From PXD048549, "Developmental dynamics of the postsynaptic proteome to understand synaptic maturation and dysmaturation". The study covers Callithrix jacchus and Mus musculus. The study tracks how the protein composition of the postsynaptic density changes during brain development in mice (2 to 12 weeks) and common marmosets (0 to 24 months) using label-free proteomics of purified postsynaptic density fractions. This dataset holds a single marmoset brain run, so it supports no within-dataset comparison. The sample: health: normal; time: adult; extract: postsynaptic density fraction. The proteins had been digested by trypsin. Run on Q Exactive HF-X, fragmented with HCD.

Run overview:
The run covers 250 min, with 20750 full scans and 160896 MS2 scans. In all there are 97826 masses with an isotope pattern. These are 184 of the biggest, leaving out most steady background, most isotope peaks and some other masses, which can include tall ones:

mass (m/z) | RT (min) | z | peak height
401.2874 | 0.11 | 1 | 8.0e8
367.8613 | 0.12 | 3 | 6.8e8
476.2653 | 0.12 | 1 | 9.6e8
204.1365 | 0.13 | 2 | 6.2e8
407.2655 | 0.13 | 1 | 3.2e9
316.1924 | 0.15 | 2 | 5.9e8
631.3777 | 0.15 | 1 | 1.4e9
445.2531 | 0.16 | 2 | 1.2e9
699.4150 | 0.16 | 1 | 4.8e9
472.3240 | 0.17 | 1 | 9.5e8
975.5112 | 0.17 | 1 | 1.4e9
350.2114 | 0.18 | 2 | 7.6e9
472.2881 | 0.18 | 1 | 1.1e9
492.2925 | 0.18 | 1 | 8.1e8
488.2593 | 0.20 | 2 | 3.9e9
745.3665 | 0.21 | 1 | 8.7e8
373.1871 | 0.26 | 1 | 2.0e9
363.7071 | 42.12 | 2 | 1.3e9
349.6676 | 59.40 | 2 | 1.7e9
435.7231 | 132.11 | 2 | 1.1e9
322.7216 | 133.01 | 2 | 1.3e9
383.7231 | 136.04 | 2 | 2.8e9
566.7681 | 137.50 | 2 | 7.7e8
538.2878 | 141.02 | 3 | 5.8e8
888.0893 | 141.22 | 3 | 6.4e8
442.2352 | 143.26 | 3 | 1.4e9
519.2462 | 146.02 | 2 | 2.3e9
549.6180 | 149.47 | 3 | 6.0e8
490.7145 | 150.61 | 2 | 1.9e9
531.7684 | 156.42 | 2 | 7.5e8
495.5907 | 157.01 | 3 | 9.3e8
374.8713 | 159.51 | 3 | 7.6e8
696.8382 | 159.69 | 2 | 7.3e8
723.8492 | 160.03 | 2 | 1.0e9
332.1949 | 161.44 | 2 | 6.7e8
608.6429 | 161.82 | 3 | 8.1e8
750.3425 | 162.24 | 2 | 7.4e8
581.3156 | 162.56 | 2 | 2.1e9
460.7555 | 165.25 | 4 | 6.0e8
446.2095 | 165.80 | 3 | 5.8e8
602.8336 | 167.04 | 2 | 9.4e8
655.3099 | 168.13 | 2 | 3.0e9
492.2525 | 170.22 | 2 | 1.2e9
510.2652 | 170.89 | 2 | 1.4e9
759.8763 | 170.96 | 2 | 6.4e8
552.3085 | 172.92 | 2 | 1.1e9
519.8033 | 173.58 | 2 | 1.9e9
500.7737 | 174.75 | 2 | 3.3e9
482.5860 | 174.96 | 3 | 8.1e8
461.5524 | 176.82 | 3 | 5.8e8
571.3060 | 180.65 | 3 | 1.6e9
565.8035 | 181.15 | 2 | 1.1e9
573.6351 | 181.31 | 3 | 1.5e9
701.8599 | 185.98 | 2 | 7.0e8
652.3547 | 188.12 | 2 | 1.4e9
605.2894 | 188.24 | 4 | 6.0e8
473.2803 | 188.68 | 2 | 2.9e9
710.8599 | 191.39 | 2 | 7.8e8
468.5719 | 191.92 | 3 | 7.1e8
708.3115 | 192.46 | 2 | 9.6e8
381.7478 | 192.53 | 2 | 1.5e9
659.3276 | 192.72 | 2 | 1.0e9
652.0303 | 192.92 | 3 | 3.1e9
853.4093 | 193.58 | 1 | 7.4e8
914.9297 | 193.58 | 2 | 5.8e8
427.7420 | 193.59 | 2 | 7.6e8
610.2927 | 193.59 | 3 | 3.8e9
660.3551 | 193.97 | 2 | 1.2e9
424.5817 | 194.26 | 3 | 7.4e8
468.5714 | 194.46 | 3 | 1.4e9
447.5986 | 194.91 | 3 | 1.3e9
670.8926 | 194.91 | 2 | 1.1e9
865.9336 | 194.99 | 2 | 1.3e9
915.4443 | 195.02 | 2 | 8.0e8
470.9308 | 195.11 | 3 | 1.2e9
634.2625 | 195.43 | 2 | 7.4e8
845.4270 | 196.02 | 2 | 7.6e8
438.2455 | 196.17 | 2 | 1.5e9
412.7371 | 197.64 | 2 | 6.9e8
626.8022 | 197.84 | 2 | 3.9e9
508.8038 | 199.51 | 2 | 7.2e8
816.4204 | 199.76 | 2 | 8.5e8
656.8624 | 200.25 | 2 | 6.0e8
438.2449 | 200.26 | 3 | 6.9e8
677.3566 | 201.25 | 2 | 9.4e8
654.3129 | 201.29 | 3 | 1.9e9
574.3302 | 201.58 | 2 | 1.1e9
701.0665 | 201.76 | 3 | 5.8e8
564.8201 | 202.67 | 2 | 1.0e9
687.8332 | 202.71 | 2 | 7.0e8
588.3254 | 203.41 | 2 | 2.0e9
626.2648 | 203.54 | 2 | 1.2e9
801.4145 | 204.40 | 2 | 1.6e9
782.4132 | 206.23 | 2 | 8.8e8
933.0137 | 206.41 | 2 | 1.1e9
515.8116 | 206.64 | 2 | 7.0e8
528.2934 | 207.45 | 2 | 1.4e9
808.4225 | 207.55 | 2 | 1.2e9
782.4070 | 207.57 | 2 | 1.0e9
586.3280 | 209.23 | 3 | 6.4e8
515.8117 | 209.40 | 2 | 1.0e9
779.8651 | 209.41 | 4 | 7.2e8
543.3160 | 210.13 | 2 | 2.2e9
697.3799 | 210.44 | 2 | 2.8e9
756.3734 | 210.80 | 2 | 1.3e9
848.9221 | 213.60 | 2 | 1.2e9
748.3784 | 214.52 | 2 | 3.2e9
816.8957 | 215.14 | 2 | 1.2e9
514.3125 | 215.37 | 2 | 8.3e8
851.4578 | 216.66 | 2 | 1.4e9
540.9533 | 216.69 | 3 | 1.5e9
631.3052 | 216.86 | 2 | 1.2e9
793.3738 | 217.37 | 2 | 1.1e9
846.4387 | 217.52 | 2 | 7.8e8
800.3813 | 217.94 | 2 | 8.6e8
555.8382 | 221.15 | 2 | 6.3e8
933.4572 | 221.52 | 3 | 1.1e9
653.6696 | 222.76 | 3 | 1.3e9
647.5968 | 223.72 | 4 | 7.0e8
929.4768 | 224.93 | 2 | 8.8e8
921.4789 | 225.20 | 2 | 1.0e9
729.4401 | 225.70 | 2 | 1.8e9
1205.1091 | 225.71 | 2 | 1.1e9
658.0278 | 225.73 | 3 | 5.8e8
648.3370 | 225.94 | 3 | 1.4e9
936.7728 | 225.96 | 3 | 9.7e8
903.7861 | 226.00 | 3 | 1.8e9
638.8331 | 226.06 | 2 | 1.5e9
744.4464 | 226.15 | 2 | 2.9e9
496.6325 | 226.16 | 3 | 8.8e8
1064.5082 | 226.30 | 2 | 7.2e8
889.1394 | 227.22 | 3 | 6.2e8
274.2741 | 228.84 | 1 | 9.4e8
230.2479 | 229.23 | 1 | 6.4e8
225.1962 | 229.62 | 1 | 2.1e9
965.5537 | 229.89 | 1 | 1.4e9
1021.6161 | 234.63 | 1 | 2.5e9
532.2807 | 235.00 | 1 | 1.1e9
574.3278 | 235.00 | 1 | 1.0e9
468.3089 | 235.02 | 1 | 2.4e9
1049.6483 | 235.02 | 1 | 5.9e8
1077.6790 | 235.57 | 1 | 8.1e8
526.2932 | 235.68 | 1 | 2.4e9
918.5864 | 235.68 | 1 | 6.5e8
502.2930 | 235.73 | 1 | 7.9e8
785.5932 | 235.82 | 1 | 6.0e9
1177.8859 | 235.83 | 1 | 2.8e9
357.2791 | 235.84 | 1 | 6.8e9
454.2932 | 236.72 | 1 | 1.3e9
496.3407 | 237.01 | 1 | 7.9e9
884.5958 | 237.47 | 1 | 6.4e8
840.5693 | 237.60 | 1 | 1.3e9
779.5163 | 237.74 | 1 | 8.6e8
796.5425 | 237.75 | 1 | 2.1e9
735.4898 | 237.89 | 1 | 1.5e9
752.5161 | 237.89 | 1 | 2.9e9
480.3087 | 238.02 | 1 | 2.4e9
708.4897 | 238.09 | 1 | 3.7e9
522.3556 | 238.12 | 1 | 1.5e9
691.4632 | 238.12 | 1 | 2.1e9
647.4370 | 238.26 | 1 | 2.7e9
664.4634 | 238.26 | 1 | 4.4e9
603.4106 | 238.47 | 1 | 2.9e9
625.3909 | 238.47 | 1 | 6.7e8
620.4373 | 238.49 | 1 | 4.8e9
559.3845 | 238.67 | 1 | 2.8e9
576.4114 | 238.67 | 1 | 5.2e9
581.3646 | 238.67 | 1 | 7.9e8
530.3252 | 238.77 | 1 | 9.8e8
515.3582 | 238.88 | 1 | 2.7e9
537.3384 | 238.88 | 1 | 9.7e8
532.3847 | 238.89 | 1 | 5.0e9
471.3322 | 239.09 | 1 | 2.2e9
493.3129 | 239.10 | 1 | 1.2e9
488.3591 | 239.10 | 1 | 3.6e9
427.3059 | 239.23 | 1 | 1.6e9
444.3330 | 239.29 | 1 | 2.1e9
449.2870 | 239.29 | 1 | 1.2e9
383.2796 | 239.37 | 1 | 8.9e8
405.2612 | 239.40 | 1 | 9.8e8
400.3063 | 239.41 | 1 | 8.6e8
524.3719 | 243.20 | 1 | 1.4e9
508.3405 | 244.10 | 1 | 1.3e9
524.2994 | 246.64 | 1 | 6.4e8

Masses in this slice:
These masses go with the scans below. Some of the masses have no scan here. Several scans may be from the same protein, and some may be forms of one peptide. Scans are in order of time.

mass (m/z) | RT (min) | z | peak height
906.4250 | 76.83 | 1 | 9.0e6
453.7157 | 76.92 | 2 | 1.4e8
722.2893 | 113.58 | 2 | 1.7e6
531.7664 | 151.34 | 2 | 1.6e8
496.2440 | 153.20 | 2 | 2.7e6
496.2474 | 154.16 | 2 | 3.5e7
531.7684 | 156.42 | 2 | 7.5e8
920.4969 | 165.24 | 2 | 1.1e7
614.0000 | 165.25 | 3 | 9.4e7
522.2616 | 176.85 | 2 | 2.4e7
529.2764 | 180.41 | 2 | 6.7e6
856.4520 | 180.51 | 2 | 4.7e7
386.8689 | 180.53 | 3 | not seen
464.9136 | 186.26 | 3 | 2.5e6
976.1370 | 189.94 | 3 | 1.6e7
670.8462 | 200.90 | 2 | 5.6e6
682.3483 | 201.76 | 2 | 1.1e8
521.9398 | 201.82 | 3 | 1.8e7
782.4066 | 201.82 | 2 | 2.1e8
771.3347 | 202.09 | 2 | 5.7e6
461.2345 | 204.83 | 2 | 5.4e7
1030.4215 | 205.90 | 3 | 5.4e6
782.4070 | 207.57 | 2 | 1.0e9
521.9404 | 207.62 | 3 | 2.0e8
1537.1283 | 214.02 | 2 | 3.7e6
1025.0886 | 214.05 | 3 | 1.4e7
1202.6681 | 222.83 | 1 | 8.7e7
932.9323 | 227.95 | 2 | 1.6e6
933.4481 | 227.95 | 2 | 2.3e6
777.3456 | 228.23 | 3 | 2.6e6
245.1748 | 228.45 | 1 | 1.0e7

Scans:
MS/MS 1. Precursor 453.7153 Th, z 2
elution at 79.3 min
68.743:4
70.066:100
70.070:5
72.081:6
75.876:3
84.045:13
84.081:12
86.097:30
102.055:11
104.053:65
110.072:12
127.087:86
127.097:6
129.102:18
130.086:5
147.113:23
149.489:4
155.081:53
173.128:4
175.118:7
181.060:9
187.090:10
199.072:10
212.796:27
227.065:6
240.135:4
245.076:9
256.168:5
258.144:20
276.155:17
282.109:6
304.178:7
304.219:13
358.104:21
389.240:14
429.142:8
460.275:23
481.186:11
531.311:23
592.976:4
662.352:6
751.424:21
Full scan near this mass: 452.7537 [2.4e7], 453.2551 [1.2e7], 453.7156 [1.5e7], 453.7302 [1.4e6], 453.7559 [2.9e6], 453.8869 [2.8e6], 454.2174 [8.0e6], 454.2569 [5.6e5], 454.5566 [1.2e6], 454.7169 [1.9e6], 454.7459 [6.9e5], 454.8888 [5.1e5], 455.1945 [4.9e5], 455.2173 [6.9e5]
Proposed sequence: EDMAALEK 0.99
Fragment matches:
84.045 → immonium E-H2O
84.081 → immonium K-NH3
86.097 → immonium L/I
102.055 → a1
104.053 → immonium M
129.102 → y1-H2O
130.086 → y1-NH3
147.113 → y1
227.065 → b2-H2O
245.076 → b2
258.144 → y2-H2O
276.155 → y2
358.104 → b3-H2O
389.240 → y3
429.142 → b4-H2O
460.275 → y4
531.311 → y5
662.352 → y6

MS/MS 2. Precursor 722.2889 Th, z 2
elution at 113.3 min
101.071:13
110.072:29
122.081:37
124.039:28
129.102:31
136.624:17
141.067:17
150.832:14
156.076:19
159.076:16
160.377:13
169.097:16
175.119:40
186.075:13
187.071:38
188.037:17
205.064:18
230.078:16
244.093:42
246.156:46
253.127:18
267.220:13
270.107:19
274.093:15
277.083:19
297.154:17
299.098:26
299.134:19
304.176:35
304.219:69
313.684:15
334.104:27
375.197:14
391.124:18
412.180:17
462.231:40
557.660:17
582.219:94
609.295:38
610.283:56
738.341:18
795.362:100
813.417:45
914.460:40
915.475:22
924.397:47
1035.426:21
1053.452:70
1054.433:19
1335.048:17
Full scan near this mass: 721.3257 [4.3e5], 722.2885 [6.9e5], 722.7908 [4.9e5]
Proposed sequence: GEGM[+15.9949]EEGEFSEAR 0.99
Fragment matches:
159.076 → a2
175.119 → y1
187.071 → b2
244.093 → b3
246.156 → y2
334.104 → int(EGM[+15.9949])
375.197 → y3
391.124 → b4
462.231 → y4
609.295 → y5
738.341 → y6
795.362 → y7
924.397 → y8
1035.426 → y9-H2O
1053.452 → y9

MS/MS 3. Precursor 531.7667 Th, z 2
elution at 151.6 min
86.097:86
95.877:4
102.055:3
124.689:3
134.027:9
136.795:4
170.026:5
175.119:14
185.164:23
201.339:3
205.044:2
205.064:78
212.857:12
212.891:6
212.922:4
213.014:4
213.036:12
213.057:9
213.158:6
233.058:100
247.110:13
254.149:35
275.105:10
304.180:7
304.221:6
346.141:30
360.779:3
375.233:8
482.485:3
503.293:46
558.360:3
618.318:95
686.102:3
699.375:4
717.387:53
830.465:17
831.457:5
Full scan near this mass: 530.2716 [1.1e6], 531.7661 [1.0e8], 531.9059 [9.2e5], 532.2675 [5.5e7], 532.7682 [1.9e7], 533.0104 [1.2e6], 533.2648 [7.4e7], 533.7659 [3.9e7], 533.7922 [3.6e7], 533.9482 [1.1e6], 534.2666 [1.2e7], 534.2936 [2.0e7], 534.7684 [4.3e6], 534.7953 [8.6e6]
Proposed sequence: AC[+58.0055]LVDQSLR 0.99
Fragment matches:
86.097 → immonium L/I
175.119 → y1
185.164 → int(LV-CO)
205.064 → a2
213.158 → int(LV)
233.058 → b2
247.110 → int(C[+58.0055]L-CO)
275.105 → int(C[+58.0055]L)
346.141 → b3
375.233 → y3
503.293 → y4
618.318 → y5
699.375 → y6-H2O
717.387 → y6
830.465 → y7

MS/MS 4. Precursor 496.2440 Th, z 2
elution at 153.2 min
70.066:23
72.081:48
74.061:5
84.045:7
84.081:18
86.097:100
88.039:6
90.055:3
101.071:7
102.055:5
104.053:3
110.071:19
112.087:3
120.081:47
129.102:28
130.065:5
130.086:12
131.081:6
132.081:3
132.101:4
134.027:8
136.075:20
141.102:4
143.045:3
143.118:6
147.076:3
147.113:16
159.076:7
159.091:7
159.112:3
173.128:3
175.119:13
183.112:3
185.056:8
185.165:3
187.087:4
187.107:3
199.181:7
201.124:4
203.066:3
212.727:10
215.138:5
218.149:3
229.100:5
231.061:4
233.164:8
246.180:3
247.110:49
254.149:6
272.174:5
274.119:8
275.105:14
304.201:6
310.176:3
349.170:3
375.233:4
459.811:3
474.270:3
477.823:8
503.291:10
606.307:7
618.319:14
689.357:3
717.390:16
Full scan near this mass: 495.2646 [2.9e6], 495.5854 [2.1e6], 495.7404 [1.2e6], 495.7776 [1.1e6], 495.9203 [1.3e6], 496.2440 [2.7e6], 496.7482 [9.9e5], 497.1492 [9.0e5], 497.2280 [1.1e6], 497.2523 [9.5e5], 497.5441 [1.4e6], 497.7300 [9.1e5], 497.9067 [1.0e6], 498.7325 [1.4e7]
Compared with scan 3, the neutral mass is about 71.05 Da lighter. The peaks in common include that scan's y1, y3, y4, y5 and y6.
Proposed sequence: C[+58.0055]LVDQSLR 0.65
Fragment matches:
72.081 → immonium V
84.045 → immonium Q-NH3
86.097 → immonium L/I
88.039 → immonium D
101.071 → immonium Q
112.087 → immonium R-NH3
134.027 → a1
173.128 → int(SL-CO)
175.119 → y1
183.112 → int(SL-H2O)
201.124 → int(SL)
247.110 → a2
275.105 → b2
375.233 → y3
503.291 → y4
618.319 → y5
717.390 → y6

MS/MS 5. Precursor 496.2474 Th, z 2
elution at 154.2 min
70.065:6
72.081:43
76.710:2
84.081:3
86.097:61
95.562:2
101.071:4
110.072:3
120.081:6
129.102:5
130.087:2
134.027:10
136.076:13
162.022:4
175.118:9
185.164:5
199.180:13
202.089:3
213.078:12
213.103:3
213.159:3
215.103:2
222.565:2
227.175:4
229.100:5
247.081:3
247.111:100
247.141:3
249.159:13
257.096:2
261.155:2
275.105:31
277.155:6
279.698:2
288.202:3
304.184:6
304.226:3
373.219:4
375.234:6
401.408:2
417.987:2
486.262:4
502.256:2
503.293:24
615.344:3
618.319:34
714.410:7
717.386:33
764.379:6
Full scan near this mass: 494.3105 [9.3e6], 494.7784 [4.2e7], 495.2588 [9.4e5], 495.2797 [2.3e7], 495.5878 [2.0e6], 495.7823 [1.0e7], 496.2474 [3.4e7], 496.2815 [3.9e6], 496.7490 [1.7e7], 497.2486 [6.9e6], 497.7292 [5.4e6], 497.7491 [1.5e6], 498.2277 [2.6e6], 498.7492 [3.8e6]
Relative to scan 3, the neutral mass is about 71.04 Da lighter. Recurring here: scan 3's y1, y3, y4, y5 and y6. Moved by the same mass: that scan's b3 to 275.105 (b2 here).
Proposed sequence: C[+58.0055]LVDQSLR 0.99
Fragment matches:
72.081 → immonium V
86.097 → immonium L/I
101.071 → immonium Q
134.027 → a1
175.118 → y1
185.164 → int(LV-CO)
213.159 → int(LV)
215.103 → int(VD)
247.111 → a2
257.096 → b2-H2O
275.105 → b2
288.202 → y2
375.234 → y3
486.262 → y4-NH3
503.293 → y4
618.319 → y5
717.386 → y6

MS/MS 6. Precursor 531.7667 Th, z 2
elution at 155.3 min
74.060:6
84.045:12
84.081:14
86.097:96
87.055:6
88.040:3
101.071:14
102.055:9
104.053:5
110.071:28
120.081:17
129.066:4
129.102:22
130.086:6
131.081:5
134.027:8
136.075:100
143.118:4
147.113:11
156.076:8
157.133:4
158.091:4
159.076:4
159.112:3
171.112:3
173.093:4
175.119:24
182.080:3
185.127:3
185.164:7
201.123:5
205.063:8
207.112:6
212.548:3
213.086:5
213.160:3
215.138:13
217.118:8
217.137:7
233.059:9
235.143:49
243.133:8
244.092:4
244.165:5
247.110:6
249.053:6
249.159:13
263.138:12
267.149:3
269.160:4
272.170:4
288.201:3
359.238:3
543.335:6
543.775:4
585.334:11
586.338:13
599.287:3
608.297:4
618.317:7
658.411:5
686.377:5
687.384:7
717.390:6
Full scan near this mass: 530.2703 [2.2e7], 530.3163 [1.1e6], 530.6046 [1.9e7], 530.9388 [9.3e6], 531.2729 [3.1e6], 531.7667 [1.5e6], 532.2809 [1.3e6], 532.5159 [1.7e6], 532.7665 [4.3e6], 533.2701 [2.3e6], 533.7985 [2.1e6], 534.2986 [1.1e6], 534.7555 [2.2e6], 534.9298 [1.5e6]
Same precursor as scan 3, but 4 min later. The peaks in common include that scan's b2, y1, y5 and y6.
Proposed sequence: AC[+58.0055]LVDQSLR 0.60
Fragment matches:
84.045 → immonium Q-NH3
86.097 → immonium L/I
88.040 → immonium D
101.071 → immonium Q
158.091 → y1-NH3
175.119 → y1
205.063 → a2
233.059 → b2
288.201 → y2
618.317 → y5
717.390 → y6

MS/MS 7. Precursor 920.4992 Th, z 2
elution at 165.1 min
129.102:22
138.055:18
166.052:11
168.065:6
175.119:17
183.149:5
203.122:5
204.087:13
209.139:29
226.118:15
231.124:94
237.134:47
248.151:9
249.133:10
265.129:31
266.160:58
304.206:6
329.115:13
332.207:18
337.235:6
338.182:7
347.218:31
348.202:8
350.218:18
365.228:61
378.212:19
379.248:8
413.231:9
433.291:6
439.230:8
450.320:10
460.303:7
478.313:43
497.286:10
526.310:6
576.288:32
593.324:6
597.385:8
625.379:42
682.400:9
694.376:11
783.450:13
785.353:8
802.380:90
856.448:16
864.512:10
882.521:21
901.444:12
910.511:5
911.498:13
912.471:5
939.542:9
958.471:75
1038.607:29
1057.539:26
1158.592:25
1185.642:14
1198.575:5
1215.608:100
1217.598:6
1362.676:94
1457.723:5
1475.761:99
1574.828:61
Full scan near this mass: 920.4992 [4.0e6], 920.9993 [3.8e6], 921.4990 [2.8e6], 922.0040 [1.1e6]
Proposed sequence: KHVLFGTVGVPEHTYR 0.99
Fragment matches:
175.119 → y1
209.139 → int(HV-CO)
237.134 → int(HV)
248.151 → b2-H2O
249.133 → b2-NH3
266.160 → b2
337.235 → a3
338.182 → y2
347.218 → b3-H2O
348.202 → b3-NH3
350.218 → int(HVL)
365.228 → b3
439.230 → y3
450.320 → a4
460.303 → b4-H2O
478.313 → b4
497.286 → int(HVLF)
576.288 → y4
597.385 → a5
625.379 → b5
682.400 → b6
783.450 → b7
785.353 → y6-NH3
802.380 → y6
856.448 → y15++
864.512 → b8-H2O
882.521 → b8
901.444 → y7
911.498 → precursor-H2O++
939.542 → b9
958.471 → y8
1038.607 → b10
1057.539 → y9
1158.592 → y10
1198.575 → y11-NH3
1215.608 → y11
1362.676 → y12
1475.761 → y13
1574.828 → y14

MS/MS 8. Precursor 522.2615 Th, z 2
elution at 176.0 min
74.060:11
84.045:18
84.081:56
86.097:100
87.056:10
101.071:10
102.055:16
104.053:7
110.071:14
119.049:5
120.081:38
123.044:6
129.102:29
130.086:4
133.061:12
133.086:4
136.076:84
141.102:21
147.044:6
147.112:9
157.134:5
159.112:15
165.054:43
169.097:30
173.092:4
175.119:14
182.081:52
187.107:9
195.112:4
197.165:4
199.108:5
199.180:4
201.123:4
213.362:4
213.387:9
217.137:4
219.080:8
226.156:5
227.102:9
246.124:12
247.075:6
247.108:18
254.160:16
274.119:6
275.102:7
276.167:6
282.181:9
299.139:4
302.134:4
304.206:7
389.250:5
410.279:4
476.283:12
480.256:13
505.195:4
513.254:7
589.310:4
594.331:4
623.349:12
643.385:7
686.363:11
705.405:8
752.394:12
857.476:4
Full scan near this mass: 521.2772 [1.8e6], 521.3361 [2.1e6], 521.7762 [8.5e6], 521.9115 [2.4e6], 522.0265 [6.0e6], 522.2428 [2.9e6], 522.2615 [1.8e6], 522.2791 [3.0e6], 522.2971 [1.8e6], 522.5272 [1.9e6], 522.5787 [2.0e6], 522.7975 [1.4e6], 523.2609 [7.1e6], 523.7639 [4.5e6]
Proposed sequence: QYEFSLTR 0.95
Fragment matches:
74.060 → immonium T
84.045 → immonium E-H2O
86.097 → immonium L/I
101.071 → a1
102.055 → immonium E
120.081 → immonium F
136.076 → immonium Y
175.119 → y1
274.119 → b2-H2O
275.102 → b2-NH3
276.167 → y2
389.250 → y3
476.283 → y4
513.254 → precursor-H2O++
623.349 → y5
752.394 → y6

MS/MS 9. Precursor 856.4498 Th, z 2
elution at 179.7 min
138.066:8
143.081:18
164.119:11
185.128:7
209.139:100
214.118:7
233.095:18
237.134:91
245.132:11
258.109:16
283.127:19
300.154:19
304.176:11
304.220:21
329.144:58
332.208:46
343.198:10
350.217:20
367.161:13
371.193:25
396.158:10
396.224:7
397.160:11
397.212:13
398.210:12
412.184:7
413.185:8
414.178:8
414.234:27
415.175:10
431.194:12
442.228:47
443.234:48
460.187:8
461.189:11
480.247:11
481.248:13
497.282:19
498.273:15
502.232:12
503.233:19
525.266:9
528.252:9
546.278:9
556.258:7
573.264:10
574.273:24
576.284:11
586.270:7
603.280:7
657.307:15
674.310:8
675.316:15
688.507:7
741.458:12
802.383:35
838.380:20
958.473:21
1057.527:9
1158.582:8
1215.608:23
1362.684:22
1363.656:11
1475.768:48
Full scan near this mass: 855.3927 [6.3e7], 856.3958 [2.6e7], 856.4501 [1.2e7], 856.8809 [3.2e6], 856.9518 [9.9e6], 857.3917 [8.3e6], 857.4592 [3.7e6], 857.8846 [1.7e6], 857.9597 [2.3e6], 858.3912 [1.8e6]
Against scan 7, the neutral mass is about 128.10 Da lighter. Recurring here: that scan's y4, y6, y8, y9, y10, y11, y12 and y13. Moved by the same mass: scan 7's b3 to 237.134 (b2 here), b4 to 350.217 (b3 here), b5 to 497.282 (b4 here).
Proposed sequence: HVLFGTVGVPEHTYR 0.99
Fragment matches:
209.139 → a2
237.134 → b2
332.208 → b3-H2O
350.217 → b3
442.228 → y7-H2O++
497.282 → b4
576.284 → y4
802.383 → y6
958.473 → y8
1057.527 → y9
1158.582 → y10
1215.608 → y11
1362.684 → y12
1475.768 → y13

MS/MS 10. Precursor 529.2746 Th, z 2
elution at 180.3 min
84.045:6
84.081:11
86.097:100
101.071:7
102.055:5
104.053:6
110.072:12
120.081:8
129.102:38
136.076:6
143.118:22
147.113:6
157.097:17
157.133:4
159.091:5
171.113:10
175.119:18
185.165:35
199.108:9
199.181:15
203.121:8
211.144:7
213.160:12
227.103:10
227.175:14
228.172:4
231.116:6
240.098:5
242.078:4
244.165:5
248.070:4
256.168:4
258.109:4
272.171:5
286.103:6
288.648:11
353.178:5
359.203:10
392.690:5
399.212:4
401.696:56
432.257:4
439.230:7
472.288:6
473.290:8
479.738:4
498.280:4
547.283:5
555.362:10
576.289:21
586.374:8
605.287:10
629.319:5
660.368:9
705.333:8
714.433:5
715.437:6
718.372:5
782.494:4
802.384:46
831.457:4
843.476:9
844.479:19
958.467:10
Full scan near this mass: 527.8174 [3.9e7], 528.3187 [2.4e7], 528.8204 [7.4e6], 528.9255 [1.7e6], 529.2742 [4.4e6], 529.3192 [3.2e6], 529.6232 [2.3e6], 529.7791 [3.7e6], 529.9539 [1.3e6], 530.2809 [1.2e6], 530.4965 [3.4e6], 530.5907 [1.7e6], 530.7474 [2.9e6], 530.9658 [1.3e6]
Compared with scan 9, the neutral mass is about 654.35 Da lighter. The peaks in common include that scan's y4, y6 and y8.
Proposed sequence: VGVPEHTYR 0.99
Fragment matches:
84.045 → immonium E-H2O
102.055 → immonium E
110.072 → immonium H
129.102 → a2
136.076 → immonium Y
157.097 → b2
175.119 → y1
228.172 → a3
256.168 → b3
288.648 → y4++
392.690 → y6-H2O++
401.696 → y6++
439.230 → y3
479.738 → y8++
576.289 → y4
705.333 → y5
802.384 → y6
958.467 → y8

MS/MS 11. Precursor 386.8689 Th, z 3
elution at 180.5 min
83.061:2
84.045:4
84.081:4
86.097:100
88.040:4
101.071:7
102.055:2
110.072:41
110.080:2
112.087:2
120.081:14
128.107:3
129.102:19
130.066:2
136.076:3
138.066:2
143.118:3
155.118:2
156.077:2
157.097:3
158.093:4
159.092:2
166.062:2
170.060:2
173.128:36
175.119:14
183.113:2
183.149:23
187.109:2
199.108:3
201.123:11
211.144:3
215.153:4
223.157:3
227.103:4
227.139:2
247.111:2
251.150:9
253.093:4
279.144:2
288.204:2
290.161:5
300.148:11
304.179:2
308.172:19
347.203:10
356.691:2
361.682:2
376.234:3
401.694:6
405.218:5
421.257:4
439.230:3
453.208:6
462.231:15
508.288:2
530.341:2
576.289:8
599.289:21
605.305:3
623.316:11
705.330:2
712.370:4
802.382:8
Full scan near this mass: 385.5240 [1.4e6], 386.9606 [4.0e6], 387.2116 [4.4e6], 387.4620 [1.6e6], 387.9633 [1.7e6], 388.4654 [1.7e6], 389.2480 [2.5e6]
Relative to scan 10, this peptide measures about 101.05 Da heavier. Recurring here: that scan's y1, y3, y4, y5, y6 and y6++.
Proposed sequence: TVGVPEHTYR 0.90
Fragment matches:
84.045 → immonium E-H2O
102.055 → immonium E
110.072 → immonium H
112.087 → immonium R-NH3
136.076 → immonium Y
158.093 → y1-NH3
173.128 → a2
175.119 → y1
183.113 → b2-H2O
201.123 → b2
401.694 → y6++
439.230 → y3
576.289 → y4
705.330 → y5
802.382 → y6

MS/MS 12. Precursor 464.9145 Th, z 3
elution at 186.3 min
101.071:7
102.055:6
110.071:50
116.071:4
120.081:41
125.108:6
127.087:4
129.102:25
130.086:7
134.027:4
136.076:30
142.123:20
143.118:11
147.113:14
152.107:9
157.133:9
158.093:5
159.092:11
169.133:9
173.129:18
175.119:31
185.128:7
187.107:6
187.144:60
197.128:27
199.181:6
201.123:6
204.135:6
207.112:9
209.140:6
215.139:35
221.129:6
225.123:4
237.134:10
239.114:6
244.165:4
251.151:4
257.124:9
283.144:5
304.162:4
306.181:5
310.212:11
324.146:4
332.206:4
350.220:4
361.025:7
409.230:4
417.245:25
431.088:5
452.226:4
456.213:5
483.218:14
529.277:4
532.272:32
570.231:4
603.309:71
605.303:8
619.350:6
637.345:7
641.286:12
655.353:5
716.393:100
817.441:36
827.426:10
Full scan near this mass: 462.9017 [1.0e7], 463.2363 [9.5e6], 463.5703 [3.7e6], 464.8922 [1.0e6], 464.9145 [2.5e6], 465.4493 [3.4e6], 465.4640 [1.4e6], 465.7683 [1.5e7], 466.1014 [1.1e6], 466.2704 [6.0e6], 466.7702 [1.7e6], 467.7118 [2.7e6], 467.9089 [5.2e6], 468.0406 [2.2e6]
Proposed sequence: HVLFGTVGVPEHT 0.40
Fragment matches:
102.055 → y1-H2O
110.071 → immonium H
120.081 → immonium F
209.140 → a2
237.134 → b2
239.114 → y2-H2O
257.124 → y2
332.206 → b3-H2O
350.220 → b3
483.218 → y4
637.345 → b12++
655.353 → b6

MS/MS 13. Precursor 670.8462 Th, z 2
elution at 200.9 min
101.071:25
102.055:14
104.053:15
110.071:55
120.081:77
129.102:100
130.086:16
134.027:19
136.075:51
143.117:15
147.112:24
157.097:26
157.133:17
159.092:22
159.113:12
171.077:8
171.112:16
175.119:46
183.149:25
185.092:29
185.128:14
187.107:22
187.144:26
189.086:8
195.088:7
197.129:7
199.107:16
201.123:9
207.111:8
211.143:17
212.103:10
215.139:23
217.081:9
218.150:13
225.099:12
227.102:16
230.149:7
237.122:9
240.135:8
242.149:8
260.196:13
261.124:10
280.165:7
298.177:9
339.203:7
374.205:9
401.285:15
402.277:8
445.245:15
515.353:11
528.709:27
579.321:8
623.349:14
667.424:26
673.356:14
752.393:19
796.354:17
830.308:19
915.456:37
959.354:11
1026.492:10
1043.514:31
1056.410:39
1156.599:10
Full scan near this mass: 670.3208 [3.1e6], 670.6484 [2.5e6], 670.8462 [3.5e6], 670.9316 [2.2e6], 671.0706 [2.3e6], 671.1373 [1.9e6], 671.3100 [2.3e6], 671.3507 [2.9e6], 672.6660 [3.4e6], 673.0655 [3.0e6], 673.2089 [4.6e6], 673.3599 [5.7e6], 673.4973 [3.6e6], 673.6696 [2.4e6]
Compared with scan 8, the neutral mass is about 297.17 Da heavier. Shared peaks include that scan's y1, y5 and y6.
Proposed sequence: SPIQYEFSLTR 0.99
Fragment matches:
101.071 → immonium Q
102.055 → immonium E
120.081 → immonium F
136.075 → immonium Y
157.097 → a2
175.119 → y1
185.092 → b2
280.165 → b3-H2O
298.177 → b3
339.203 → int(PIQ)
623.349 → y5
752.393 → y6
915.456 → y7
1026.492 → y8-NH3
1043.514 → y8
1156.599 → y9

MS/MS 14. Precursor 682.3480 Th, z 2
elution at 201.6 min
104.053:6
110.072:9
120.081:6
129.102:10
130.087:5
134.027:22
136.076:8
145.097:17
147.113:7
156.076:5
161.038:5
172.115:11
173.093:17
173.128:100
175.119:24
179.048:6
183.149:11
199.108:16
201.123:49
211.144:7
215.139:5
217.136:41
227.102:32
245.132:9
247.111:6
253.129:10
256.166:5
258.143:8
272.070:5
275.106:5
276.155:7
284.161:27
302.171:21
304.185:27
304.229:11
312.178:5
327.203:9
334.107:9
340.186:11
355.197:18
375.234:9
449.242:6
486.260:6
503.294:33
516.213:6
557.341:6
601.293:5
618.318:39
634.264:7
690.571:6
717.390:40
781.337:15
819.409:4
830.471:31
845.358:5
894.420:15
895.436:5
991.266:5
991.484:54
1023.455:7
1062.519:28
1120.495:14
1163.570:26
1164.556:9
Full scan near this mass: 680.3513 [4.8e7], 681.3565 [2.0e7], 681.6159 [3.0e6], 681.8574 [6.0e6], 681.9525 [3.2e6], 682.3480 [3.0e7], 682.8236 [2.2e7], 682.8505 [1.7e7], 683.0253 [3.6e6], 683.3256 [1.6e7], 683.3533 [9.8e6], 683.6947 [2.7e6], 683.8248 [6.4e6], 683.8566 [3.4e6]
Relative to scan 3, this peptide measures about 301.16 Da heavier. Recurring here: scan 3's y1, y3, y4, y5, y6 and y7.
Proposed sequence: SLTAC[+58.0055]LVDQSLR 0.99
Fragment matches:
145.097 → int(TA-CO)
173.093 → int(TA)
173.128 → a2
175.119 → y1
201.123 → b2
215.139 → int(LT)
247.111 → int(C[+58.0055]L-CO)
275.106 → int(C[+58.0055]L)
284.161 → b3-H2O
302.171 → b3
334.107 → int(TAC[+58.0055])
355.197 → b4-H2O
375.234 → y3
486.260 → y4-NH3
503.294 → y4
516.213 → b5-H2O
601.293 → y5-NH3
618.318 → y5
717.390 → y6
830.471 → y7
991.484 → y8
1062.519 → y9
1163.570 → y10

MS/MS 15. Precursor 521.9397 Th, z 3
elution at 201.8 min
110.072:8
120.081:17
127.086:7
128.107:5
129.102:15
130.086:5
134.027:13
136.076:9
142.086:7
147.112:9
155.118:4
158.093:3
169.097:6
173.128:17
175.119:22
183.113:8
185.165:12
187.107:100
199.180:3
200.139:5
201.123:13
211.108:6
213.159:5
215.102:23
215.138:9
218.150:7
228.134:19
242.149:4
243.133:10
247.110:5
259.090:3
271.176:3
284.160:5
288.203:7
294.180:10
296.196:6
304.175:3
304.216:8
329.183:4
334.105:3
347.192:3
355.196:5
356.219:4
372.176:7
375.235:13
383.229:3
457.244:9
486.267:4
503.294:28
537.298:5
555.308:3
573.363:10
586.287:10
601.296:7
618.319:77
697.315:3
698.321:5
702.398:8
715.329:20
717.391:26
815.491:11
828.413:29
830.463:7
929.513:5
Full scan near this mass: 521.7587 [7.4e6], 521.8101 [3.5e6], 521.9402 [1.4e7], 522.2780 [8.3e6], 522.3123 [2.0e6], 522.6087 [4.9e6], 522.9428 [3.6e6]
Relative to scan 14, the neutral mass is about 200.12 Da heavier. Recurring here: scan 14's y1, y3, y4, y5 and y6.
Proposed sequence: VTSLTAC[+58.0055]LVDQSLR 0.99
Fragment matches:
158.093 → y1-NH3
173.128 → a2
175.119 → y1
183.113 → b2-H2O
201.123 → b2
271.176 → y2-NH3
288.203 → y2
329.183 → int(QSL)
334.105 → int(TAC[+58.0055])
375.235 → y3
383.229 → b4-H2O
486.267 → y4-NH3
503.294 → y4
555.308 → b6-H2O
601.296 → y5-NH3
618.319 → y5
717.391 → y6
Likely co-fragmented peptide: DVIEEYFK (2+, m/z 521.76): y1 147.112, b2 215.102, y2 294.180, y3 457.244, y4 586.287, y5 715.329, y6 828.413

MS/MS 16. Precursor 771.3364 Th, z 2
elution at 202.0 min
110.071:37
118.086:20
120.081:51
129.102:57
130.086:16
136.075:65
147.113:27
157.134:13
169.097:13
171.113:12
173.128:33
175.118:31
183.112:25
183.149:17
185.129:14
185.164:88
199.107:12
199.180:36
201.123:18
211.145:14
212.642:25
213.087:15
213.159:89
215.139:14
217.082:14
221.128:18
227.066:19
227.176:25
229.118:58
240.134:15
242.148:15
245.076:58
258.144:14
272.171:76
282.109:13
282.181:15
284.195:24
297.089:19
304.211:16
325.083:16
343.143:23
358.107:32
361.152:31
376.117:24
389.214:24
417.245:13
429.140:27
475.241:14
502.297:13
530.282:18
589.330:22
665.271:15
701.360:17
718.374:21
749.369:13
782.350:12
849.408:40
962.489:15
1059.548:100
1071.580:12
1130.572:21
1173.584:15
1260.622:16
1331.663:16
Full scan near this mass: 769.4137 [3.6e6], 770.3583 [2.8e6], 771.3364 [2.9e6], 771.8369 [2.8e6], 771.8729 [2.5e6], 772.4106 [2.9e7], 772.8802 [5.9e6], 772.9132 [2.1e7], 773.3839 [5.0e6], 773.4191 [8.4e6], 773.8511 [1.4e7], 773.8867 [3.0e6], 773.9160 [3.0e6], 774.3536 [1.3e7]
Proposed sequence: EDMAALEKDYEEV 0.60
Fragment matches:
118.086 → y1
136.075 → immonium Y
217.082 → a2
227.066 → b2-H2O
229.118 → y2-H2O
245.076 → b2
358.107 → b3-H2O
376.117 → b3
429.140 → b4-H2O
782.350 → y6

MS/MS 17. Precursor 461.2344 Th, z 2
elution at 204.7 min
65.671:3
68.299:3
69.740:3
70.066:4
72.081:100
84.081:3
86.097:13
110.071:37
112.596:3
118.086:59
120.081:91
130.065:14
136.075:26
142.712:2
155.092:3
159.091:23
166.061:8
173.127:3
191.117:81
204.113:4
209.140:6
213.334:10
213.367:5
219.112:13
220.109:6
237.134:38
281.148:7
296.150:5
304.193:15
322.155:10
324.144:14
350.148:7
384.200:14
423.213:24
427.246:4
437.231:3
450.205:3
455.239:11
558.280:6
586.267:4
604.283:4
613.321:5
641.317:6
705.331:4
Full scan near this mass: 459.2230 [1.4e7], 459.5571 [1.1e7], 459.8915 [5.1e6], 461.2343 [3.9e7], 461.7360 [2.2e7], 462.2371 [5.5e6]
Proposed sequence: AFVHWYV 0.95
Fragment matches:
72.081 → immonium V
110.071 → immonium H
118.086 → y1
120.081 → immonium F
136.075 → immonium Y
159.091 → immonium W
191.117 → a2
209.140 → int(VH-CO)
219.112 → b2
237.134 → int(VH)
281.148 → y2
296.150 → int(HW-CO)
322.155 → int(WY-CO)
324.144 → int(HW)
350.148 → int(WY)
384.200 → int(FVH)
423.213 → int(VHW)
427.246 → a4
437.231 → b4-H2O
455.239 → b4
604.283 → y4
613.321 → a5
641.317 → b5

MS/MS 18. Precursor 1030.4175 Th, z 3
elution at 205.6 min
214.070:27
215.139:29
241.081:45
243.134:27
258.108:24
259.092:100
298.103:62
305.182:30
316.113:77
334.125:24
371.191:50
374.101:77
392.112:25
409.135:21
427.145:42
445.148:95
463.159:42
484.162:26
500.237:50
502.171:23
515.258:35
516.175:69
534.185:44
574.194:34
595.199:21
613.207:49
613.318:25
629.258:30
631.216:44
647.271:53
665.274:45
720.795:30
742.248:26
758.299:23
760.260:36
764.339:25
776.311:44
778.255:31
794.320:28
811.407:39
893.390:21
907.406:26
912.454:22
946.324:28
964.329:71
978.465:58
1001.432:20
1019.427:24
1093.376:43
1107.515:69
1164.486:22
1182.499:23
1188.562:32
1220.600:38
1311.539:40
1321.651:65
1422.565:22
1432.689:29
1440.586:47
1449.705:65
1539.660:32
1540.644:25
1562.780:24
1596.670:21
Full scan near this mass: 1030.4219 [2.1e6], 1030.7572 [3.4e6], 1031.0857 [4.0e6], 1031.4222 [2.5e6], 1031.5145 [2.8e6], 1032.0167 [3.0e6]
Proposed sequence: EDM[+15.9949]AALEKDYEEVGVDSVEGEGEEEGEE 0.99
Fragment matches:
215.139 → int(LE-CO)
243.134 → int(LE)
259.092 → y2-H2O
316.113 → y3-H2O
334.125 → y3
371.191 → int(VGVD)
374.101 → b3-H2O
392.112 → b3
463.159 → y4
516.175 → b5-H2O
534.185 → b5
574.194 → y5-H2O
629.258 → b6-H2O
647.271 → b6
720.795 → b12++
758.299 → b7-H2O
760.260 → y7-H2O
776.311 → b7
946.324 → y9-H2O
964.329 → y9
1001.432 → b9-H2O
1019.427 → b9
1093.376 → y10
1164.486 → b10-H2O
1182.499 → b10
1311.539 → b11
1422.565 → b12-H2O
1440.586 → b12
1539.660 → b13
1596.670 → b14

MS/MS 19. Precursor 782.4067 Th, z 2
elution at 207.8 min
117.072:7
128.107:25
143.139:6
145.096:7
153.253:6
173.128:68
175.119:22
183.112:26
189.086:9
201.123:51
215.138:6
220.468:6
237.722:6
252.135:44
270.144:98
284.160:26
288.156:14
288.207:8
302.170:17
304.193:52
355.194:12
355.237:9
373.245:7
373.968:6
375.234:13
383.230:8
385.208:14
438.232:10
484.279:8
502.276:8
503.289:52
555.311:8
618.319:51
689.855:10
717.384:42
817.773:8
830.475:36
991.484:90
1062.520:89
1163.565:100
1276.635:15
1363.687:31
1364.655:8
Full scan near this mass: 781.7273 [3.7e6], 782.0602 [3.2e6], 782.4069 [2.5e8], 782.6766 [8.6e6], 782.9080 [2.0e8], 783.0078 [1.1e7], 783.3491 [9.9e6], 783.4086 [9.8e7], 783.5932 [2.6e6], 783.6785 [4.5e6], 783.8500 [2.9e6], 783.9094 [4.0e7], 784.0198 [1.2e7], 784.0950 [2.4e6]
The same neutral mass as scan 15, at another charge, but 6 min later. Shared peaks include scan 15's b2, y1, y2, y3, y4, y5 and y6.
Proposed sequence: VTSLTAC[+58.0055]LVDQSLR 0.99
Fragment matches:
173.128 → a2
175.119 → y1
183.112 → b2-H2O
189.086 → int(TS)
201.123 → b2
215.138 → int(LT)
270.144 → b3-H2O
284.160 → int(TSL-H2O)
288.156 → b3
288.207 → y2
302.170 → int(TSL)
375.234 → y3
383.230 → b4-H2O
484.279 → b5-H2O
503.289 → y4
555.311 → b6-H2O
618.319 → y5
717.384 → y6
830.475 → y7
991.484 → y8
1062.520 → y9
1163.565 → y10
1276.635 → y11
1363.687 → y12

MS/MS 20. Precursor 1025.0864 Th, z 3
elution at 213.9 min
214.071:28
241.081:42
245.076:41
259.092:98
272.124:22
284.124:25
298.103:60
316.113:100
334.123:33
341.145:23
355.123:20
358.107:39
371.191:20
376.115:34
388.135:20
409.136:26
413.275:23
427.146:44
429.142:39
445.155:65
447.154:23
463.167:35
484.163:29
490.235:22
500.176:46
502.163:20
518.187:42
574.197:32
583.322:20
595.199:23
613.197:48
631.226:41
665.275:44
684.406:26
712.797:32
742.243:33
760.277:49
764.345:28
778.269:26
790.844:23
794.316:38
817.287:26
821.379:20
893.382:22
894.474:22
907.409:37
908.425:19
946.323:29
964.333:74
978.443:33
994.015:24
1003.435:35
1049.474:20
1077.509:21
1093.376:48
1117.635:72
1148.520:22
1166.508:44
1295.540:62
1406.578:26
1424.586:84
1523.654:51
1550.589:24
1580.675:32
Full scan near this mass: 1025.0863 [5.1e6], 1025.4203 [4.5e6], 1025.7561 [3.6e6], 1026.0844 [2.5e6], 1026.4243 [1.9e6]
Compared with scan 18, the neutral mass is about 15.99 Da lighter. The peaks in common include scan 18's y3, y4, y9 and y10. Shifted by that mass: that scan's b3 to 376.115, b5 to 518.187, b9 to 1003.435, b10 to 1166.508, b11 to 1295.540.
Proposed sequence: EDMAALEKDYEEVGVDSVEGEGEEEGEE 0.99
Fragment matches:
245.076 → b2
259.092 → y2-H2O
272.124 → int(GVD)
316.113 → y3-H2O
334.123 → y3
358.107 → b3-H2O
371.191 → int(VGVD)
376.115 → b3
388.135 → int(EEE)
429.142 → b4-H2O
445.155 → y4-H2O
447.154 → b4
463.167 → y4
500.176 → b5-H2O
518.187 → b5
574.197 → y5-H2O
712.797 → b12++
778.269 → y7
790.844 → b14++
946.323 → y9-H2O
964.333 → y9
1003.435 → b9
1093.376 → y10
1166.508 → b10
1295.540 → b11
1406.578 → b12-H2O
1424.586 → b12
1523.654 → b13
1550.589 → y15
1580.675 → b14

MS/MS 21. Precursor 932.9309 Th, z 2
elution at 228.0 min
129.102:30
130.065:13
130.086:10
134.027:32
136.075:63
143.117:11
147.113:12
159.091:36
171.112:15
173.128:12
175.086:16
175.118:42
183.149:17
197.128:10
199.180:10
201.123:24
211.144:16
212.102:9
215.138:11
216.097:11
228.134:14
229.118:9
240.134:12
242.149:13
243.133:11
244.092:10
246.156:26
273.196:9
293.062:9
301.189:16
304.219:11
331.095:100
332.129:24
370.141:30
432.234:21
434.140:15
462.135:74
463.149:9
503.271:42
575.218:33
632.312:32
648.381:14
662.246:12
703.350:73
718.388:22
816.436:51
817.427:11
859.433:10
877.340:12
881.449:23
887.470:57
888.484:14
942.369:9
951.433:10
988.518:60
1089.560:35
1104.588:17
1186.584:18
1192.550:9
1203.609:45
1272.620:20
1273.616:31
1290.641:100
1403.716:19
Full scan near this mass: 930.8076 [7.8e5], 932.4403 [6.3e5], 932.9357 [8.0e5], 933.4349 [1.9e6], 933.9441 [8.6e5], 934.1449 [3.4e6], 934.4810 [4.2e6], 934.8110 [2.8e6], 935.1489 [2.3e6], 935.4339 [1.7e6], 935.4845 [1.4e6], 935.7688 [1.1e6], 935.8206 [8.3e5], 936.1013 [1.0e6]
Proposed sequence: unidentified

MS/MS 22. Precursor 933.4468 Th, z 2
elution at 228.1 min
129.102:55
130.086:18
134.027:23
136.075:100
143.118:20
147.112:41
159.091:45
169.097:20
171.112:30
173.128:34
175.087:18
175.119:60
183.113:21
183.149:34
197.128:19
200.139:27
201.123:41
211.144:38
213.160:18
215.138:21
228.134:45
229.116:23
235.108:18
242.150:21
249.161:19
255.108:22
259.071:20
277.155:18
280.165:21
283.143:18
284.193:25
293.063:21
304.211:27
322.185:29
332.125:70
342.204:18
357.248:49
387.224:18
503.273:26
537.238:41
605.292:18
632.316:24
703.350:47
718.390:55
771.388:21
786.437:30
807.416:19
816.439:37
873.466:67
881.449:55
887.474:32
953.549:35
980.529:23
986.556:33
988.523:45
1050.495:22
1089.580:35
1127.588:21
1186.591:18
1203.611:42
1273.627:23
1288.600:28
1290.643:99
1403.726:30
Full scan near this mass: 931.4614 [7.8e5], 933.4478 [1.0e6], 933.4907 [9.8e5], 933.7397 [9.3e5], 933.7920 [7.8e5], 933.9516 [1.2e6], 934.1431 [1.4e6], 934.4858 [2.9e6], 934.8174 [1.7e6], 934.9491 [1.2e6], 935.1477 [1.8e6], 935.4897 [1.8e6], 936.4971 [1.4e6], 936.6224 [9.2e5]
Proposed sequence: AVC[+58.0055]MLSNTTAIAEAWAR 0.99
Fragment matches:
143.118 → a2
159.091 → immonium W
171.112 → b2
175.119 → y1
332.125 → b3
387.224 → int(TTAI)
503.273 → y4
632.316 → y5
703.350 → y6
816.439 → y7
887.474 → y8
988.523 → y9
1089.580 → y10
1186.591 → y11-NH3
1203.611 → y11
1273.627 → y12-NH3
1290.643 → y12
1403.726 → y13

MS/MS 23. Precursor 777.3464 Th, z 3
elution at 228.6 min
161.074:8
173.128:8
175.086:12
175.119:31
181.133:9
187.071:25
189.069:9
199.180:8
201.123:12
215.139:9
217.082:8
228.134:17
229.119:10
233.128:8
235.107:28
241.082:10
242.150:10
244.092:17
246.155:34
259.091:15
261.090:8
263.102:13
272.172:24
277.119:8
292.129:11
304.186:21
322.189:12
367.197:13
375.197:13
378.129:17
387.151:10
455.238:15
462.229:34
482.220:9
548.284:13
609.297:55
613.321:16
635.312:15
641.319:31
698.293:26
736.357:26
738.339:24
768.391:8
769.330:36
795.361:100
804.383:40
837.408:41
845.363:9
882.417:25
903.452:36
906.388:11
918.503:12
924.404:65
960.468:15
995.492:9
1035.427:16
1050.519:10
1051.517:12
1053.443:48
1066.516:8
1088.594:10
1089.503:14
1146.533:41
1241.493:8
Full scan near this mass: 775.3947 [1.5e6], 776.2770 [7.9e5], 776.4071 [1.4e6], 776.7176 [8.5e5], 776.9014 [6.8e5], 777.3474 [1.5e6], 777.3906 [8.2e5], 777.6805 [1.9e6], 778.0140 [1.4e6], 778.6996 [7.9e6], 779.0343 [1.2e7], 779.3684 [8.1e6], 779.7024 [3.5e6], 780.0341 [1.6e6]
Compared with scan 2, this peptide measures about 886.45 Da heavier. Recurring here: scan 2's y2, y3, y4, y5, y6, y7, y8 and y9.
Proposed sequence: AFVHWYVGEGMEEGEFSEAR 0.99
Fragment matches:
161.074 → int(GM-CO)
175.119 → y1
187.071 → int(GE)
189.069 → int(GM)
217.082 → int(SE)
235.107 → int(FS)
241.082 → int(EE-H2O)
244.092 → int(GEG)
246.155 → y2
259.091 → int(EE)
261.090 → int(ME)
277.119 → int(EF)
375.197 → y3
455.238 → b4
462.229 → y4
609.297 → y5
613.321 → a5
641.319 → b5
738.339 → y6
795.361 → y7
804.383 → b6
903.452 → b7
906.388 → y8-H2O
924.404 → y8
960.468 → b8
1035.427 → y9-H2O
1053.443 → y9
1089.503 → b9
1146.533 → b10

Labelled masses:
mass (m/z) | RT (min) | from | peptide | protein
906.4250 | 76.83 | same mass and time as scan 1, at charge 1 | EDMAALEK | Tuba1b (or a close relative)
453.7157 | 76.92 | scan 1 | EDMAALEK | Tuba1b (or a close relative)
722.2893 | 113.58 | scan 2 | GEGM[+15.9949]EEGEFSEAR | Tuba1b (or a close relative)
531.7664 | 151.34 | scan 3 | AC[+58.0055]LVDQSLR | THY1
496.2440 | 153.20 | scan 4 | C[+58.0055]LVDQSLR (uncertain) | THY1, if the peptide is right
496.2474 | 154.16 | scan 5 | C[+58.0055]LVDQSLR | THY1
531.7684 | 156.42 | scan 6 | AC[+58.0055]LVDQSLR (uncertain) | THY1, if the peptide is right
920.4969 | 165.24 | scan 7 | KHVLFGTVGVPEHTYR | THY1
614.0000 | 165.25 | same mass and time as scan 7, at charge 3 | KHVLFGTVGVPEHTYR | THY1
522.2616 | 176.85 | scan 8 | QYEFSLTR | THY1
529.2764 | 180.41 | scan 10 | VGVPEHTYR | THY1
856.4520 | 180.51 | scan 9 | HVLFGTVGVPEHTYR | THY1
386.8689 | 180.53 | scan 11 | TVGVPEHTYR | THY1
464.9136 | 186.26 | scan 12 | HVLFGTVGVPEHT (only a guess) | THY1, if the peptide is right
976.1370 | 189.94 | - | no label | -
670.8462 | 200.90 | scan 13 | SPIQYEFSLTR | THY1
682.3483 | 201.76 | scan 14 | SLTAC[+58.0055]LVDQSLR | THY1
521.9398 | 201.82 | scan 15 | VTSLTAC[+58.0055]LVDQSLR | THY1
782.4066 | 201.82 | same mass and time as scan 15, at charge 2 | VTSLTAC[+58.0055]LVDQSLR | THY1
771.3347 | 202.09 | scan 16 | EDMAALEKDYEEV (uncertain) | Tuba1b (or a close relative), if the peptide is right
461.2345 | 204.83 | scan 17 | AFVHWYV | Tuba1b (or a close relative)
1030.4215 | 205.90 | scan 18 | EDM[+15.9949]AALEKDYEEVGVDSVEGEGEEEGEE | Tuba1b (or a close relative)
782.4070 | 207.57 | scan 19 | VTSLTAC[+58.0055]LVDQSLR | THY1
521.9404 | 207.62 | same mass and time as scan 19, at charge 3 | VTSLTAC[+58.0055]LVDQSLR | THY1
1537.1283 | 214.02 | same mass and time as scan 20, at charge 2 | EDMAALEKDYEEVGVDSVEGEGEEEGEE | Tuba1b (or a close relative)
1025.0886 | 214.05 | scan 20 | EDMAALEKDYEEVGVDSVEGEGEEEGEE | Tuba1b (or a close relative)
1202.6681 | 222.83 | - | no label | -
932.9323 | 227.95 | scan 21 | no label | -
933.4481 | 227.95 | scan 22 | AVC[+58.0055]MLSNTTAIAEAWAR | Tuba1b (or a close relative)
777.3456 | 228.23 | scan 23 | AFVHWYVGEGMEEGEFSEAR | Tuba1b (or a close relative)
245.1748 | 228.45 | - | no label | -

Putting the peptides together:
- Scans 1, 2, 17, 18, 20, 22 and 23: 6 peptides of Tubulin alpha-1B chain (Tuba1b, P05213, Mus musculus). These scans cover residues 374-390 and 403-450 of its 451 residues. Each could also come from a close relative. Scan 16 may belong here too.
- Scans 3, 5, 7, 8, 9, 10, 11, 13, 14, 15 and 19: 10 peptides of Thy-1 membrane glycoprotein (THY1, A0A5F4WGV9). These scans cover residues 22-35, 46-56 and 60-75 of its 165 residues. Scans 4, 6 and 12 may belong here too.